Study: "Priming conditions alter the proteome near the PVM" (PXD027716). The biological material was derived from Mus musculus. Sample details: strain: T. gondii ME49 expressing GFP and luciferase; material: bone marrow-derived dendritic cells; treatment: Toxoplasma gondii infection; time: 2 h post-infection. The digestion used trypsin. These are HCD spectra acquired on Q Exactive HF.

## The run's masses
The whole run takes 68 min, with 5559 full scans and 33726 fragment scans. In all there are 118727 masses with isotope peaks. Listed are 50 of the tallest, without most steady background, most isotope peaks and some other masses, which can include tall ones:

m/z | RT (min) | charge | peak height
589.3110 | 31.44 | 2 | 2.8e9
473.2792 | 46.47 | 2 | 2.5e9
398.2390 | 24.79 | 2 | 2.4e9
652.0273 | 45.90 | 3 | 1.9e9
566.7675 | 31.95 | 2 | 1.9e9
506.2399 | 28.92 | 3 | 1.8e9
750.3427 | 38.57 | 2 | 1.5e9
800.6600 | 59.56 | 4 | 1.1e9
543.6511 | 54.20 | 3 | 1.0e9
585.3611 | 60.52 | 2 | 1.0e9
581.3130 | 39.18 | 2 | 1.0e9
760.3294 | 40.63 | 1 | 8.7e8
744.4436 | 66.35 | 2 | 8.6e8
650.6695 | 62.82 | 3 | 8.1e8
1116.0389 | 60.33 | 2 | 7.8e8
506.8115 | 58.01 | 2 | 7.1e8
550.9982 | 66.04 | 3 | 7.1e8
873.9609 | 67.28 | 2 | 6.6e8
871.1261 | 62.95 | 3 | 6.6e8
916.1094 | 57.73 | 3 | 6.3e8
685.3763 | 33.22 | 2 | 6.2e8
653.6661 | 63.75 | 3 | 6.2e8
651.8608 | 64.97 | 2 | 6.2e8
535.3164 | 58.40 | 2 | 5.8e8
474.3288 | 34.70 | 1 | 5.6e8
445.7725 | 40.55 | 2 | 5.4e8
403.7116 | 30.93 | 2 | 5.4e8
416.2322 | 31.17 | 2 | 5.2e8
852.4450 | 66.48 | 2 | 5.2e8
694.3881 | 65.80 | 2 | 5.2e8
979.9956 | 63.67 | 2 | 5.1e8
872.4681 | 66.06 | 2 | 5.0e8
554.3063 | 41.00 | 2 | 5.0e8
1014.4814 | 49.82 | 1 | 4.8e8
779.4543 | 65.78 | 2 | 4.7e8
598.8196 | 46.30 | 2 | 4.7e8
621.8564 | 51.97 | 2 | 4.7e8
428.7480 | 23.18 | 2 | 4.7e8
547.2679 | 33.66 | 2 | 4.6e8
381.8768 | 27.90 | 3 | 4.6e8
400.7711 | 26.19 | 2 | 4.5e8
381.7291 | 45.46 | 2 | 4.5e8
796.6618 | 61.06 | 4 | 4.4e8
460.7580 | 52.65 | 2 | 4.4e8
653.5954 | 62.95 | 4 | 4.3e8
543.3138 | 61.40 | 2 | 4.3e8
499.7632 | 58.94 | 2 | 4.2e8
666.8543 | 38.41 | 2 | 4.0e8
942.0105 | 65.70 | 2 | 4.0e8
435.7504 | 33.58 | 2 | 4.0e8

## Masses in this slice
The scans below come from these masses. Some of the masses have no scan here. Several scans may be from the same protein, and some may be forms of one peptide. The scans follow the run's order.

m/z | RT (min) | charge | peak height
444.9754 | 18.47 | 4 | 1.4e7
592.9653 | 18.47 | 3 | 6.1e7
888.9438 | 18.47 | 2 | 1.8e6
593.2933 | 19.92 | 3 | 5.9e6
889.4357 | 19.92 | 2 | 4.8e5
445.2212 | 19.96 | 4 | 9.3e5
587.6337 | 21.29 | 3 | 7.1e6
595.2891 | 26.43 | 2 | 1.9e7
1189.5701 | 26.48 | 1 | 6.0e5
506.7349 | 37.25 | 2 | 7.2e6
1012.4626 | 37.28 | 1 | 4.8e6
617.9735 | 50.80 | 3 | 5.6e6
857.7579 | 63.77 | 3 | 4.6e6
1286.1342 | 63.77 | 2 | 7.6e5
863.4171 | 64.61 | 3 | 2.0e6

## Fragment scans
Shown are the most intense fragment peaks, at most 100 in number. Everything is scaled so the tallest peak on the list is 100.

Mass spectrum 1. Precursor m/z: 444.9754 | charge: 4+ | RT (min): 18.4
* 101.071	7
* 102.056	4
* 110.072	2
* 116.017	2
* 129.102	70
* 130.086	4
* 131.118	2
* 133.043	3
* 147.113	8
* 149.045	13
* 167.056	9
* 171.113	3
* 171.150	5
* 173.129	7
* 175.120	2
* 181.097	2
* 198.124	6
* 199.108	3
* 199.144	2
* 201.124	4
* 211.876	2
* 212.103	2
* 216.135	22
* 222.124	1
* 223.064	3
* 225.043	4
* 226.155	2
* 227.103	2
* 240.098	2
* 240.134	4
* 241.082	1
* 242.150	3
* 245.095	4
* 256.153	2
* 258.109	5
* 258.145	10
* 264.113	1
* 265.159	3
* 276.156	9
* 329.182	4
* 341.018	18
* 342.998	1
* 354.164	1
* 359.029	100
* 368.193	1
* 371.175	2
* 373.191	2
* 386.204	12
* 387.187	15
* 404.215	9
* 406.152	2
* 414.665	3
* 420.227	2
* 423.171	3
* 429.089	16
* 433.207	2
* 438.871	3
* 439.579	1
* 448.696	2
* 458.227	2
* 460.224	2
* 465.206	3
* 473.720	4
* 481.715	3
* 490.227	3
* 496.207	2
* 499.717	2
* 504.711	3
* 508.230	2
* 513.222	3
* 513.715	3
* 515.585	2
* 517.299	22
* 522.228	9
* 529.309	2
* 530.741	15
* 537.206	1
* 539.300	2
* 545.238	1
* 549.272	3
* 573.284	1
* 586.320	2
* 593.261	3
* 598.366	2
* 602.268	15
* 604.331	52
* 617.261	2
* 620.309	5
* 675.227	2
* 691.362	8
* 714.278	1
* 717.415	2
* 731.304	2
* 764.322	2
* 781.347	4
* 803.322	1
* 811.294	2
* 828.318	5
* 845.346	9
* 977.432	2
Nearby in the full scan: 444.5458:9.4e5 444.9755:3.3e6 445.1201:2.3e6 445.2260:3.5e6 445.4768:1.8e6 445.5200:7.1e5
Likeliest peptide: SKPM[Oxidation]KEDNNLSLQEK - near certain
Protein: Ras GTPase-activating-like protein IQGAP1 (Iqgap1, Q9JKF1)
Annotated peaks:
129.102,y1-H2O
604.331,y5
216.135,b2
517.299,y4
530.741,b9++
387.187,y3-NH3
386.204,y3-H2O
258.145,y2-H2O
276.156,y2
404.215,y3
522.228,b9-NH3++
147.113,y1
101.071,imm Q
198.124,b2-H2O
130.086,y1-NH3
329.182,int. SLQ
473.720,b8++
102.056,imm E
199.108,b2-NH3
465.206,b8-NH3++
458.227,int. SLQE
731.304,int. PM[Oxidation]KEDN
717.415,y6
586.320,y5-H2O
460.224,b4
373.191,int. KPM[Oxidation]
617.261,int. PM[Oxidation]KED
354.164,b9+++

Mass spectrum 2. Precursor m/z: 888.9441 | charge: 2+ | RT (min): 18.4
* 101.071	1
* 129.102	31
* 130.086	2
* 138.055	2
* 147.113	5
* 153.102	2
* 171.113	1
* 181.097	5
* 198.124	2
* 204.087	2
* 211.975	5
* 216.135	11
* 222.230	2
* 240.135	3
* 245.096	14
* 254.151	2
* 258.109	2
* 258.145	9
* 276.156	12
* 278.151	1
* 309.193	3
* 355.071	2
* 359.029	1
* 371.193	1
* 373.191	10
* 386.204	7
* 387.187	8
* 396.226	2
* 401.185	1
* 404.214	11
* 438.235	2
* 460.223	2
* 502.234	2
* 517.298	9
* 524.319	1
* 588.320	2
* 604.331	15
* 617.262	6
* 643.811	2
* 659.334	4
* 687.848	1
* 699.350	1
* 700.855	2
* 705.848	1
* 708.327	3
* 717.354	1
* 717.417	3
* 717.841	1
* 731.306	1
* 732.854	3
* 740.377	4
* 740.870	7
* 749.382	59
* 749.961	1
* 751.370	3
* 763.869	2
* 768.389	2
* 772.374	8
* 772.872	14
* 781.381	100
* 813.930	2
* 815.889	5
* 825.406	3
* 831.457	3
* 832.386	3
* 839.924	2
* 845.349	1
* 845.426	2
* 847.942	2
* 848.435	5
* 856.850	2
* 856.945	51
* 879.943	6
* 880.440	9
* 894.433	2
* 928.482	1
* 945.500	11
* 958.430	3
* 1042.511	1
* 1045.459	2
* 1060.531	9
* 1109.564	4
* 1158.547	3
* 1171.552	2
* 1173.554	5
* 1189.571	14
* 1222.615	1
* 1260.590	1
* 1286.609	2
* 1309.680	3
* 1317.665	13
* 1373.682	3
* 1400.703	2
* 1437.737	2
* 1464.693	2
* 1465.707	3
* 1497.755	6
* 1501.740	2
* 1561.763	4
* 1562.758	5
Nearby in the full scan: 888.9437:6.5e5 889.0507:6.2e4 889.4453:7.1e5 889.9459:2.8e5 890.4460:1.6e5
The same neutral mass as scan 1, in a different charge state and at about the same time. Recurring here: that scan's b2, b4, y1, y2, y3, y4, y5 and y6.
Likeliest peptide: SKPM[Oxidation]KEDNNLSLQEK - near certain
Protein: Ras GTPase-activating-like protein IQGAP1 (Iqgap1, Q9JKF1)
Annotated peaks:
781.381,y13++
749.382,y13-CH4SO++
856.945,parent-CH4SO++
129.102,y1-H2O
604.331,y5
1189.571,y10
772.872,y13-NH3++
245.096,int. PM[Oxidation]
1317.665,y11
276.156,y2
945.500,y8
404.214,y3
216.135,b2
373.191,int. KPM[Oxidation]
258.145,y2-H2O
1060.531,y9
517.298,y4
880.440,parent-H2O++ iso1
772.374,y13-H2O++
387.187,y3-NH3
386.204,y3-H2O
879.943,parent-H2O++
1497.755,y13-CH4SO
617.262,int. PM[Oxidation]KED
147.113,y1
1562.758,y13 iso1
815.889,b14++
1173.554,b10
1561.763,y13
659.334,y11++
1109.564,b10-CH4SO
732.854,y12++
717.417,y6
832.386,b7
751.370,b13++
1309.680,b12-CH4SO
1373.682,b12
1465.707,y12 iso1
831.457,y7
588.320,b5
1501.740,b13
396.226,b4-CH4SO
1437.737,b13-CH4SO
130.086,y1-NH3
700.855,y12-CH4SO++
258.109,int. QE
502.234,int. PM[Oxidation]KE
460.223,b4
1400.703,y12-CH4SO
1464.693,y12
768.389,b7-CH4SO
845.426,y14++
1171.552,y10-H2O
198.124,b2-H2O
1260.590,b11
524.319,b5-CH4SO
101.071,imm Q
699.350,b6-H2O
717.354,b6
1042.511,y9-H2O
928.482,y8-NH3
731.306,int. PM[Oxidation]KEDN
371.193,int. LQE

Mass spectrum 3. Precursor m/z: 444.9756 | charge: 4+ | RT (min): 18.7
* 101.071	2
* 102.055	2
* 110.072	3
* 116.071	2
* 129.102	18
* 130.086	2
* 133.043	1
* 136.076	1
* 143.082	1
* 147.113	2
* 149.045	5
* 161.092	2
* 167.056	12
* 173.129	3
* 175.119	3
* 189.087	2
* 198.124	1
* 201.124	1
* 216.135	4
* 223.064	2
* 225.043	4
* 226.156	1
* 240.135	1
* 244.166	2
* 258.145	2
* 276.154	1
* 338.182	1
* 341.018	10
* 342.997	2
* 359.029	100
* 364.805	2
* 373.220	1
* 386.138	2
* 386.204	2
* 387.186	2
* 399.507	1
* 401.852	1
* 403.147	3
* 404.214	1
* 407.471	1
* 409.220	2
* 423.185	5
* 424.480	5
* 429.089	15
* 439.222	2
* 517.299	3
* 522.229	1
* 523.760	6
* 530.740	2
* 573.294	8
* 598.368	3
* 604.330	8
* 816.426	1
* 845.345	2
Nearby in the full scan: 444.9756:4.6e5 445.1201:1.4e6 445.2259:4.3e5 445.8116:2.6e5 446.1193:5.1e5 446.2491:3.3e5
The same neutral mass as scan 2, at another charge and at about the same time. Shared peaks include that scan's b2, y1, y2, y3, y4 and y5.
Likeliest peptide: SKPM[Oxidation]KEDNNLSLQEK - very likely
Protein: Ras GTPase-activating-like protein IQGAP1 (Iqgap1, Q9JKF1)
Annotated peaks:
129.102,y1-H2O
604.330,y5
216.135,b2
517.299,y4
147.113,y1
530.740,b9++
101.071,imm Q
258.145,y2-H2O
387.186,y3-NH3
102.055,imm E
130.086,y1-NH3
386.204,y3-H2O
404.214,y3
276.154,y2
522.229,b9-NH3++
198.124,b2-H2O

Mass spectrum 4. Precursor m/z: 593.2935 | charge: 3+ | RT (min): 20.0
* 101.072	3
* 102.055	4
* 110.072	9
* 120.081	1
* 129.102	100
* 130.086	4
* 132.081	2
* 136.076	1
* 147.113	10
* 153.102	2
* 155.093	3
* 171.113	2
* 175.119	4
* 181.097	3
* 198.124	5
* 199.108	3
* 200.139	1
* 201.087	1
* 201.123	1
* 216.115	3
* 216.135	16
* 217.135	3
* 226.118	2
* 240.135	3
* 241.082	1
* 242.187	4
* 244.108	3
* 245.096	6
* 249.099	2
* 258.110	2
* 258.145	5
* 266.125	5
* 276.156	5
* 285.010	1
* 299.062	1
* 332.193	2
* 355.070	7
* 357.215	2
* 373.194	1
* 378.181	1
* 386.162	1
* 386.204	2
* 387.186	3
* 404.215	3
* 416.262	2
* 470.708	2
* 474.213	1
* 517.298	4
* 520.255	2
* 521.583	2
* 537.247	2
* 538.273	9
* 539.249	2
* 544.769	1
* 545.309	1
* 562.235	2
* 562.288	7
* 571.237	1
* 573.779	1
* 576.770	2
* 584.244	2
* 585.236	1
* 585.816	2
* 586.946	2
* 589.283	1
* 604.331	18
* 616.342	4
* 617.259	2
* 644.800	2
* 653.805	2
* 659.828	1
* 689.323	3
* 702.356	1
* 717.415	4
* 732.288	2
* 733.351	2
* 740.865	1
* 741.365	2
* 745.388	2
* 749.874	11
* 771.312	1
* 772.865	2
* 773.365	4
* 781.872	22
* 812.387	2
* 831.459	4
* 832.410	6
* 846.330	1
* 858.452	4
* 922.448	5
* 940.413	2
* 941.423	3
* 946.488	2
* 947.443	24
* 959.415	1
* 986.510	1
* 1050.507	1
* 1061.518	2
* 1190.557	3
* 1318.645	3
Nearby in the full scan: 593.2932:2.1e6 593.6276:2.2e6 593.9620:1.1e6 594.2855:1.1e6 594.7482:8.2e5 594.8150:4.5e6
Relative to scan 2, the neutral mass is about 0.99 Da heavier. The peaks in common include scan 2's b2, y1, y2, y3, y4, y5, y6 and y7. Shifted by that mass, divided by the ion's charge: that scan's y8 to 946.488, y9 to 1061.518, y10 to 1190.557, y11 to 1318.645, y11++ to 659.828.
Likeliest peptide: SKPM[Oxidation]KEDN[Deamidated]NLSLQEK - very likely
Protein: Ras GTPase-activating-like protein IQGAP1 (Iqgap1, Q9JKF1)
Annotated peaks:
129.102,y1-H2O
781.872,y13++
604.331,y5
216.135,b2
749.874,y13-CH4SO++
147.113,y1
198.124,b2-H2O
258.145,y2-H2O
276.156,y2
102.055,imm E
130.086,y1-NH3
517.298,y4
717.415,y6
831.459,y7
773.365,y13-NH3++
404.215,y3
387.186,y3-NH3
101.072,imm Q
1318.645,y11
217.135,b2 iso1
1190.557,y10
199.108,b2-NH3
772.865,y13-H2O++
946.488,y8
386.204,y3-H2O
732.288,int. PM[Oxidation]KEDN[Deamidated]
617.259,int. PM[Oxidation]KED
1061.518,y9
521.583,y13+++
733.351,y12++
659.828,y11++
474.213,b8++

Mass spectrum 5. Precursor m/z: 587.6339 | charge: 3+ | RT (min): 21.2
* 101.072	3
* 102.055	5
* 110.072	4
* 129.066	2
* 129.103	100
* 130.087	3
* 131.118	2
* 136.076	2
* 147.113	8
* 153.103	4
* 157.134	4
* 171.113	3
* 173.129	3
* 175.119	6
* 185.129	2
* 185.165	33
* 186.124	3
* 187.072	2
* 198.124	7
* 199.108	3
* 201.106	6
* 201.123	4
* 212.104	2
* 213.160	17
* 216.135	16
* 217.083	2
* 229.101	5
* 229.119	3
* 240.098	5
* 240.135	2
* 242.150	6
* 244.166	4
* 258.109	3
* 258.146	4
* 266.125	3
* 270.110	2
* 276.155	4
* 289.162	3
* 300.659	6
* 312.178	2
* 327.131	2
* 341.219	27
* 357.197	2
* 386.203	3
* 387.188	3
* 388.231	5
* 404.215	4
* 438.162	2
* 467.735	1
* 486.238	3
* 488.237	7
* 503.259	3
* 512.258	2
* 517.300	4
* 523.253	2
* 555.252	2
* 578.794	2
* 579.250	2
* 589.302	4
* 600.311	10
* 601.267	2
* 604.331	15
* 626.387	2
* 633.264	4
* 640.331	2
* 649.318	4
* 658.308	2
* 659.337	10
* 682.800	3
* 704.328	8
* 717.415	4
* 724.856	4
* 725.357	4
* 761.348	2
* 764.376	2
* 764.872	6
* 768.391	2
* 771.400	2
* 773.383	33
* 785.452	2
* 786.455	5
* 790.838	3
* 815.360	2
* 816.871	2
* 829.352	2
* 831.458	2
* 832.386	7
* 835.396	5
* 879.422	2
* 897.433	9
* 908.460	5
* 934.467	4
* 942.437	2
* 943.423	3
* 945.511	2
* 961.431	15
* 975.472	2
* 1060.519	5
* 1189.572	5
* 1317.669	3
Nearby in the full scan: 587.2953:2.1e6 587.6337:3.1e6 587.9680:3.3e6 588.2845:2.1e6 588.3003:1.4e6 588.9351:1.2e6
Against scan 1, the neutral mass is about 15.99 Da lighter. Shared peaks include that scan's b2, y1, y2, y3, y4, y5 and y6.
Likeliest peptide: SKPMKEDNNLSLQEK - near certain
Protein: Ras GTPase-activating-like protein IQGAP1 (Iqgap1, Q9JKF1)
Annotated peaks:
129.103,y1-H2O
773.383,y13++
216.135,b2
604.331,y5
659.337,y11++
147.113,y1
198.124,b2-H2O
764.872,y13-NH3++
1189.572,y10
102.055,imm E
725.357,y12++ iso1
258.146,y2-H2O
717.415,y6
724.856,y12++
404.215,y3
276.155,y2
517.300,y4
101.072,imm Q
130.087,y1-NH3
1317.669,y11
486.238,int. PMKE
386.203,y3-H2O
387.188,y3-NH3
199.108,b2-NH3
357.197,int. KPM
601.267,int. PMKED
831.458,y7
764.376,y13-H2O++
Apparently also in the isolation window: IVEQDTM[Oxidation]PPK (2+, m/z 587.30): b2 213.160, y2 244.166, y3 341.219, y5 589.302, y6 704.328, y7 832.386, y8 961.431

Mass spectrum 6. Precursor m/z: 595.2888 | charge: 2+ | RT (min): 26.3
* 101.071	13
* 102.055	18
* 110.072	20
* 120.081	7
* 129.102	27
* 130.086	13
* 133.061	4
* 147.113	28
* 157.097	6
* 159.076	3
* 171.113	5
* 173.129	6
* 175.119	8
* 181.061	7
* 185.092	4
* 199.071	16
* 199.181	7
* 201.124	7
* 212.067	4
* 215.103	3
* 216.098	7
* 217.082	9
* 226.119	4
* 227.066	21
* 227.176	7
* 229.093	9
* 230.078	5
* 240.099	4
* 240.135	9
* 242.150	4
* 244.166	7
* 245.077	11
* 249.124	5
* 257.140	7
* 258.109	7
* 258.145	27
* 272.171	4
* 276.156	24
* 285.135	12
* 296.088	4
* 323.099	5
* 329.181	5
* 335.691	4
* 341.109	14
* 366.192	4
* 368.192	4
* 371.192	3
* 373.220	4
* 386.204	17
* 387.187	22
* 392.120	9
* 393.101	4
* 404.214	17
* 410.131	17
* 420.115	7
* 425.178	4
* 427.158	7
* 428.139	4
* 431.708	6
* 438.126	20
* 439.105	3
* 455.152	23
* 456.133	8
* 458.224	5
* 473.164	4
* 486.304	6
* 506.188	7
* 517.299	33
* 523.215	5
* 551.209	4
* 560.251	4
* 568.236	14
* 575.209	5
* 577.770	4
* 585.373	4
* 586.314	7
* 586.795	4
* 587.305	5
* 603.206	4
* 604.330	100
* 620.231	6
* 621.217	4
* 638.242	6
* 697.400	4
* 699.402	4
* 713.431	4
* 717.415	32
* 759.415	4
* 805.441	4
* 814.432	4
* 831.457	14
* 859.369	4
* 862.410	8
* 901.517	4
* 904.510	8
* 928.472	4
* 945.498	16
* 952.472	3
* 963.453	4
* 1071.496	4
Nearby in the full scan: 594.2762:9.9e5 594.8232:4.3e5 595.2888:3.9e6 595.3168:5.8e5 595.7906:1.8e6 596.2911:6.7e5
Against scan 5, the neutral mass is about 571.32 Da lighter. The peaks in common include scan 5's y1, y2, y3, y4, y5, y6 and y7.
Likeliest peptide: EDNNLSLQEK - near certain
Protein: Ras GTPase-activating-like protein IQGAP1 (Iqgap1, Q9JKF1)
Annotated peaks:
604.330,y5
517.299,y4
717.415,y6
147.113,y1
129.102,y1-H2O
258.145,y2-H2O
276.156,y2
455.152,b4-H2O
387.187,y3-NH3
227.066,b2-H2O
102.055,a1
404.214,y3
386.204,y3-H2O
945.498,y8
341.109,b3-H2O
568.236,b5-H2O
831.457,y7
101.071,imm Q
130.086,y1-NH3
245.077,b2
217.082,a2
229.093,int. NN
456.133,b4-NH3
258.109,int. QE
201.124,int. LS
173.129,int. LS-CO
230.078,int. DN
458.224,int. SLQE
587.305,y5-NH3
329.181,int. SLQ
814.432,y7-NH3
240.099,int. QE-H2O
699.402,y6-H2O
242.150,int. LQ
928.472,y8-NH3
473.164,b4
371.192,int. LQE

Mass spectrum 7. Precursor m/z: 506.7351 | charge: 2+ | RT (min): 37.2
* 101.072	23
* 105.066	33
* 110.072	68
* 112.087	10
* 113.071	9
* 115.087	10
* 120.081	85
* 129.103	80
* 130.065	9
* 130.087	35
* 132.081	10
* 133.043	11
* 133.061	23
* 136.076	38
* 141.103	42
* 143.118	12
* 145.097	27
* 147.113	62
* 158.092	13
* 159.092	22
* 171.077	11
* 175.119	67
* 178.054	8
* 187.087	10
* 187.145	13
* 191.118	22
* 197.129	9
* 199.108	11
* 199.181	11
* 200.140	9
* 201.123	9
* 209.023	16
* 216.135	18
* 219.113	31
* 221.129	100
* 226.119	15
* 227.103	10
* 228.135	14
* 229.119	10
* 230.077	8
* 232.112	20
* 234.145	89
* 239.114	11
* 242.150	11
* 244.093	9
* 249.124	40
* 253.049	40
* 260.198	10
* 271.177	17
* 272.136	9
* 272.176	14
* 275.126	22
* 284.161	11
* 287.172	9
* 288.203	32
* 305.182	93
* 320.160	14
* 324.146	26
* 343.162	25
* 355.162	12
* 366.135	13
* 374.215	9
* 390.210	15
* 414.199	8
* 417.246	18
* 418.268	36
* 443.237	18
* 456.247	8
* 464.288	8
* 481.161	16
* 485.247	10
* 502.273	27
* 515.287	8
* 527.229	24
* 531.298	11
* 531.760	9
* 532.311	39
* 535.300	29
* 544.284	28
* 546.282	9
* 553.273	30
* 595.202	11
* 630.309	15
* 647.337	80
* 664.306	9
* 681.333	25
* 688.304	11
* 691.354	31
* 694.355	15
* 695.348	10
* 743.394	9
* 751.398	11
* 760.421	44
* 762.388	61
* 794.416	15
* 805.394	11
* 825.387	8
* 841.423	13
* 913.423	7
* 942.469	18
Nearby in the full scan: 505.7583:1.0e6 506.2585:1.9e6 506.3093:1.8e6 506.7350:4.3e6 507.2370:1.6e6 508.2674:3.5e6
Likeliest peptide: TC[Trioxidation]LDNLASK - very likely
Protein: Ras GTPase-activating-like protein IQGAP1 (Iqgap1, Q9JKF1)
Annotated peaks:
305.182,y3
234.145,y2
647.337,y6
129.103,y1-H2O
147.113,y1
760.421,y7
253.049,b2
532.311,y5
418.268,y4
130.087,y1-NH3
343.162,int. LDN
216.135,y2-H2O
481.161,b4
630.309,y6-NH3
366.135,b3
595.202,b5
201.123,y4-NH3++
743.394,y7-NH3
287.172,y3-H2O
515.287,y5-NH3
414.199,int. DNLA
456.247,int. LDNL

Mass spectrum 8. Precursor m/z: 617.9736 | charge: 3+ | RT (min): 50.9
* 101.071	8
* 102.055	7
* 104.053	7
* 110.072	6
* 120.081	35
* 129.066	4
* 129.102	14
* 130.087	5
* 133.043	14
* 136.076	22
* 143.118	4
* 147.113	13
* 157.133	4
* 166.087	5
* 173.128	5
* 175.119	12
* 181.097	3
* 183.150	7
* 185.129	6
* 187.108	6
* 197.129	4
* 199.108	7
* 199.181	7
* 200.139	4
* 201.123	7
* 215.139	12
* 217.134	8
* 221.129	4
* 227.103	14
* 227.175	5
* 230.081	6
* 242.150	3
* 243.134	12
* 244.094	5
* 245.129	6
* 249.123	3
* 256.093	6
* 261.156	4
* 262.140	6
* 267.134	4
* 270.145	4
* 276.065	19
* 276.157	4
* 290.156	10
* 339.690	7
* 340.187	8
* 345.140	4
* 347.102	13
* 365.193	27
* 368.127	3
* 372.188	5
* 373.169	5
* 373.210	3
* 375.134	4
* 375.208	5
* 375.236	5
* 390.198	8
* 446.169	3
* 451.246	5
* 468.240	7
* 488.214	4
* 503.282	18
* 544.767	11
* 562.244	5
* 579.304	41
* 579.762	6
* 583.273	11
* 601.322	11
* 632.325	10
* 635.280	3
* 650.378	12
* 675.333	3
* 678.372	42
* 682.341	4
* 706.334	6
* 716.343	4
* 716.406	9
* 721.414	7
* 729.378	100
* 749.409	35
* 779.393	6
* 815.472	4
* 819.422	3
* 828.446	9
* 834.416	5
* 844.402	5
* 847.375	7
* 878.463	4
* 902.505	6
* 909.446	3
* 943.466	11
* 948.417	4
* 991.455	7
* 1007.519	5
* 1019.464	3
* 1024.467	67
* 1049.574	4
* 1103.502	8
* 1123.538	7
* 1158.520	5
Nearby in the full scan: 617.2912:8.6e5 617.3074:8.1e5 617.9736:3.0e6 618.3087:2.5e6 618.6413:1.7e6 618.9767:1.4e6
Likeliest peptide: RFFQVAC[Carbamidomethyl]DVPELQDK - near certain
Protein: Ras GTPase-activating-like protein IQGAP1 (Iqgap1, Q9JKF1)
Annotated peaks:
729.378,y6
1024.467,b8
678.372,b5
579.304,b4
120.081,imm F
749.409,b6
365.193,y6++
276.065,int. C[Carbamidomethyl]D
503.282,y4
133.043,imm C(cam)
227.103,int. PE
129.102,y1-H2O
347.102,int. AC[Carbamidomethyl]D
147.113,y1
650.378,a5
943.466,y8
583.273,int. PELQD
632.325,y5
290.156,b4++
828.446,y7
101.071,imm Q
1103.502,y9
340.187,int. PEL
390.198,y3
339.690,b5++
102.055,imm E
721.414,a6
199.108,int. PE-CO
1123.538,b9
262.140,y2
130.087,y1-NH3
844.402,b14-H2O++
244.094,int. QD
451.246,b3
373.169,y3-NH3
372.188,y3-H2O
375.208,b6++
197.129,int. VP
375.134,int. C[Carbamidomethyl]DV
446.169,int. VAC[Carbamidomethyl]D
909.446,b7
242.150,int. LQ
Apparently also in the isolation window: EITENLMATGDLDQDGK (3+, m/z 617.29): b2 243.134, y5 562.244, y6 675.333, y8 847.375, y10 1019.464

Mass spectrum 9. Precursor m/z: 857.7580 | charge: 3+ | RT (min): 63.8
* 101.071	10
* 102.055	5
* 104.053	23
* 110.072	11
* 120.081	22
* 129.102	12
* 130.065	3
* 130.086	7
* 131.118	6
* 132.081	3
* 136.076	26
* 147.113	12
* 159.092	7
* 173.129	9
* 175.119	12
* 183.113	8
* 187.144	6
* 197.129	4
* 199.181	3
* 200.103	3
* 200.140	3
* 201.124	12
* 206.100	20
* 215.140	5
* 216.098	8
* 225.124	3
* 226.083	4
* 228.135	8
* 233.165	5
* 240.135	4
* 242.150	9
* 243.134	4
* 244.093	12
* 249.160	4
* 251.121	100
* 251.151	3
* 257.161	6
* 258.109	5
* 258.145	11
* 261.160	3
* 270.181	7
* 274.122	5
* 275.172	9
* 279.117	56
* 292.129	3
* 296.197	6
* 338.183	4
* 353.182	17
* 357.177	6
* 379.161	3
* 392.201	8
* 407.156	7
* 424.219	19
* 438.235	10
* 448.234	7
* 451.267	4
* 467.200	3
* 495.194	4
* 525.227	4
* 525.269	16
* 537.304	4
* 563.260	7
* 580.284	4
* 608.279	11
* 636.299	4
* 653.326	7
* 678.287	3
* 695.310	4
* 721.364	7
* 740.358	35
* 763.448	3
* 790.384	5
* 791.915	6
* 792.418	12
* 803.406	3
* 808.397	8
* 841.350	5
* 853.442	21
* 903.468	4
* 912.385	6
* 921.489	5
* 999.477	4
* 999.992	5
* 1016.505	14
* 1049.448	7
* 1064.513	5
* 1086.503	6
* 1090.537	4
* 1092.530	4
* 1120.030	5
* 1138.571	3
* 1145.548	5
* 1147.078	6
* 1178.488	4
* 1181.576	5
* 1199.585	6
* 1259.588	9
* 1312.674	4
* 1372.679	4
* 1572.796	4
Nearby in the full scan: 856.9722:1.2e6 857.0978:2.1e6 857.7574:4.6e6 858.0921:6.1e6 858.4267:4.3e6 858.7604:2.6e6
Likeliest peptide: MFLGDNAHLSIINEYLSQSYQK - near certain
Protein: Ras GTPase-activating-like protein IQGAP1 (Iqgap1, Q9JKF1)
Annotated peaks:
251.121,a2
279.117,b2
740.358,y6
136.076,imm Y
104.053,imm M
120.081,imm F
853.442,y7
525.269,y4
1016.505,y8
201.124,int. LS
147.113,y1
244.093,int. NE
129.102,y1-H2O
110.072,imm H
258.145,y2-NH3
101.071,imm Q
438.235,y3
275.172,y2
173.129,int. LS-CO
1259.588,y10
228.135,int. IN
392.201,b3
183.113,int. LS-H2O
216.098,int. SQ
653.326,y5
130.086,y1-NH3
407.156,int. NEY
1147.078,y20++
357.177,int. INE
257.161,y2-H2O
1086.503,b10
1199.585,b11
1145.548,y9
102.055,imm E
233.165,int. FL-CO
1181.576,b11-H2O
1372.679,y11
226.083,int. NE-H2O
999.477,b9
1572.796,y13
636.299,y5-NH3
1090.537,y19++
338.183,int. HLS
1312.674,b12
451.267,int. HLSI
292.129,int. YQ
379.161,int. QSY
678.287,b6
251.151,int. HL
261.160,int. FL
200.140,int. IN-CO
1138.571,y20-NH3++

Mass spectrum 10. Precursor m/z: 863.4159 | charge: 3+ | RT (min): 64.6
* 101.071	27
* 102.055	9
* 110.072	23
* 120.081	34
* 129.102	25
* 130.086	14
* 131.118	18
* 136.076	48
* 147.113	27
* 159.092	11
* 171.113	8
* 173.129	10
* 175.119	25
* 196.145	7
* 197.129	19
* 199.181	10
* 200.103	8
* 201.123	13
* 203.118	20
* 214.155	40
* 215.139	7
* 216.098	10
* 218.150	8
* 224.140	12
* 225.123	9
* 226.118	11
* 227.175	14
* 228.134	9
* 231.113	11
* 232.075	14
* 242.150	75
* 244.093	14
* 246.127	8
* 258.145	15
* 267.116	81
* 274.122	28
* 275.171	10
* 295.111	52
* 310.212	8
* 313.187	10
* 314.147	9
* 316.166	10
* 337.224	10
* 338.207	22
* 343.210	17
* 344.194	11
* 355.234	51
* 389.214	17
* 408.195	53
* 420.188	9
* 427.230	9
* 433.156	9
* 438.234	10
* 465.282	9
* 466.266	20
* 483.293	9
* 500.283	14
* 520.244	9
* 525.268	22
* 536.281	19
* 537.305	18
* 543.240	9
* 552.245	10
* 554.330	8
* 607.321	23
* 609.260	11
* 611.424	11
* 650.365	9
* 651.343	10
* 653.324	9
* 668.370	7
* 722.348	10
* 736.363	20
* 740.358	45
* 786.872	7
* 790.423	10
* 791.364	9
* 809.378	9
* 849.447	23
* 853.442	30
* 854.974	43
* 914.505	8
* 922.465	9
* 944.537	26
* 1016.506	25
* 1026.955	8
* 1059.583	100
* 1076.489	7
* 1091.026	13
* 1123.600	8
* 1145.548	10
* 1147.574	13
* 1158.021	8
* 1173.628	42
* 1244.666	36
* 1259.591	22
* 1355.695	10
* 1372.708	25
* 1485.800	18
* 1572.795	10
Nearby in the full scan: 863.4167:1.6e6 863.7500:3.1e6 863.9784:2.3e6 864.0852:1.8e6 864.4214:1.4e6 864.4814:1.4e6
Compared with scan 9, the neutral mass is about 16.97 Da heavier. The peaks in common include that scan's y4, y5, y6, y7, y8, y9, y10 and y13.
Likeliest peptide: M[Oxidation]FLGDN[Deamidated]AHLSIINEYLSQSYQK - very likely
Protein: Ras GTPase-activating-like protein IQGAP1 (Iqgap1, Q9JKF1)
Annotated peaks:
267.116,a2
408.195,b3
295.111,b2
136.076,imm Y
740.358,y6
120.081,imm F
853.442,y7
101.071,imm Q
147.113,y1
1016.506,y8
129.102,y1-H2O
110.072,imm H
1259.591,y10
525.268,y4
258.145,y2-NH3
130.086,y1-NH3
1147.574,y20++
1091.026,y19++
344.194,b3-CH4SO
231.113,b2-CH4SO
438.234,y3
552.245,b10++
1572.795,y13
722.348,b13++
275.171,y2
1145.548,y9
653.324,y5
102.055,imm E
520.244,int. INEY
543.240,b10-H2O++
786.872,b14++

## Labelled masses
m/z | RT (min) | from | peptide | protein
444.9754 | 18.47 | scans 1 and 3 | SKPM[Oxidation]KEDNNLSLQEK | Iqgap1
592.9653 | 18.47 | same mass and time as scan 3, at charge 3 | SKPM[Oxidation]KEDNNLSLQEK | Iqgap1
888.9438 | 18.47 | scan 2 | SKPM[Oxidation]KEDNNLSLQEK | Iqgap1
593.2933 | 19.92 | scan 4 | SKPM[Oxidation]KEDN[Deamidated]NLSLQEK | Iqgap1
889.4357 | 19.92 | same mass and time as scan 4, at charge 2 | SKPM[Oxidation]KEDN[Deamidated]NLSLQEK | Iqgap1
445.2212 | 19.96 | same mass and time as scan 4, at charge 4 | SKPM[Oxidation]KEDN[Deamidated]NLSLQEK | Iqgap1
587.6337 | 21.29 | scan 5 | SKPMKEDNNLSLQEK | Iqgap1
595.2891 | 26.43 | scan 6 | EDNNLSLQEK | Iqgap1
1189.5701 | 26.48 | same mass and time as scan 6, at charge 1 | EDNNLSLQEK | Iqgap1
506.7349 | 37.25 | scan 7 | TC[Trioxidation]LDNLASK | Iqgap1
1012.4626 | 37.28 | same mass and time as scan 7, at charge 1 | TC[Trioxidation]LDNLASK | Iqgap1
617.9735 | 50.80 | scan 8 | RFFQVAC[Carbamidomethyl]DVPELQDK | Iqgap1
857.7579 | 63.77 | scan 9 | MFLGDNAHLSIINEYLSQSYQK | Iqgap1
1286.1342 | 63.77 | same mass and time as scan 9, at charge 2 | MFLGDNAHLSIINEYLSQSYQK | Iqgap1
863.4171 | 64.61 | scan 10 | M[Oxidation]FLGDN[Deamidated]AHLSIINEYLSQSYQK | Iqgap1

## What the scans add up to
- Scans 1, 2, 3, 4, 5, 6, 7, 8, 9 and 10: 5 peptides of Ras GTPase-activating-like protein IQGAP1 (Iqgap1, Q9JKF1). These scans cover residues 1240-1261, 1264-1278, 1441-1455 and 1533-1541 of its 1657 residues.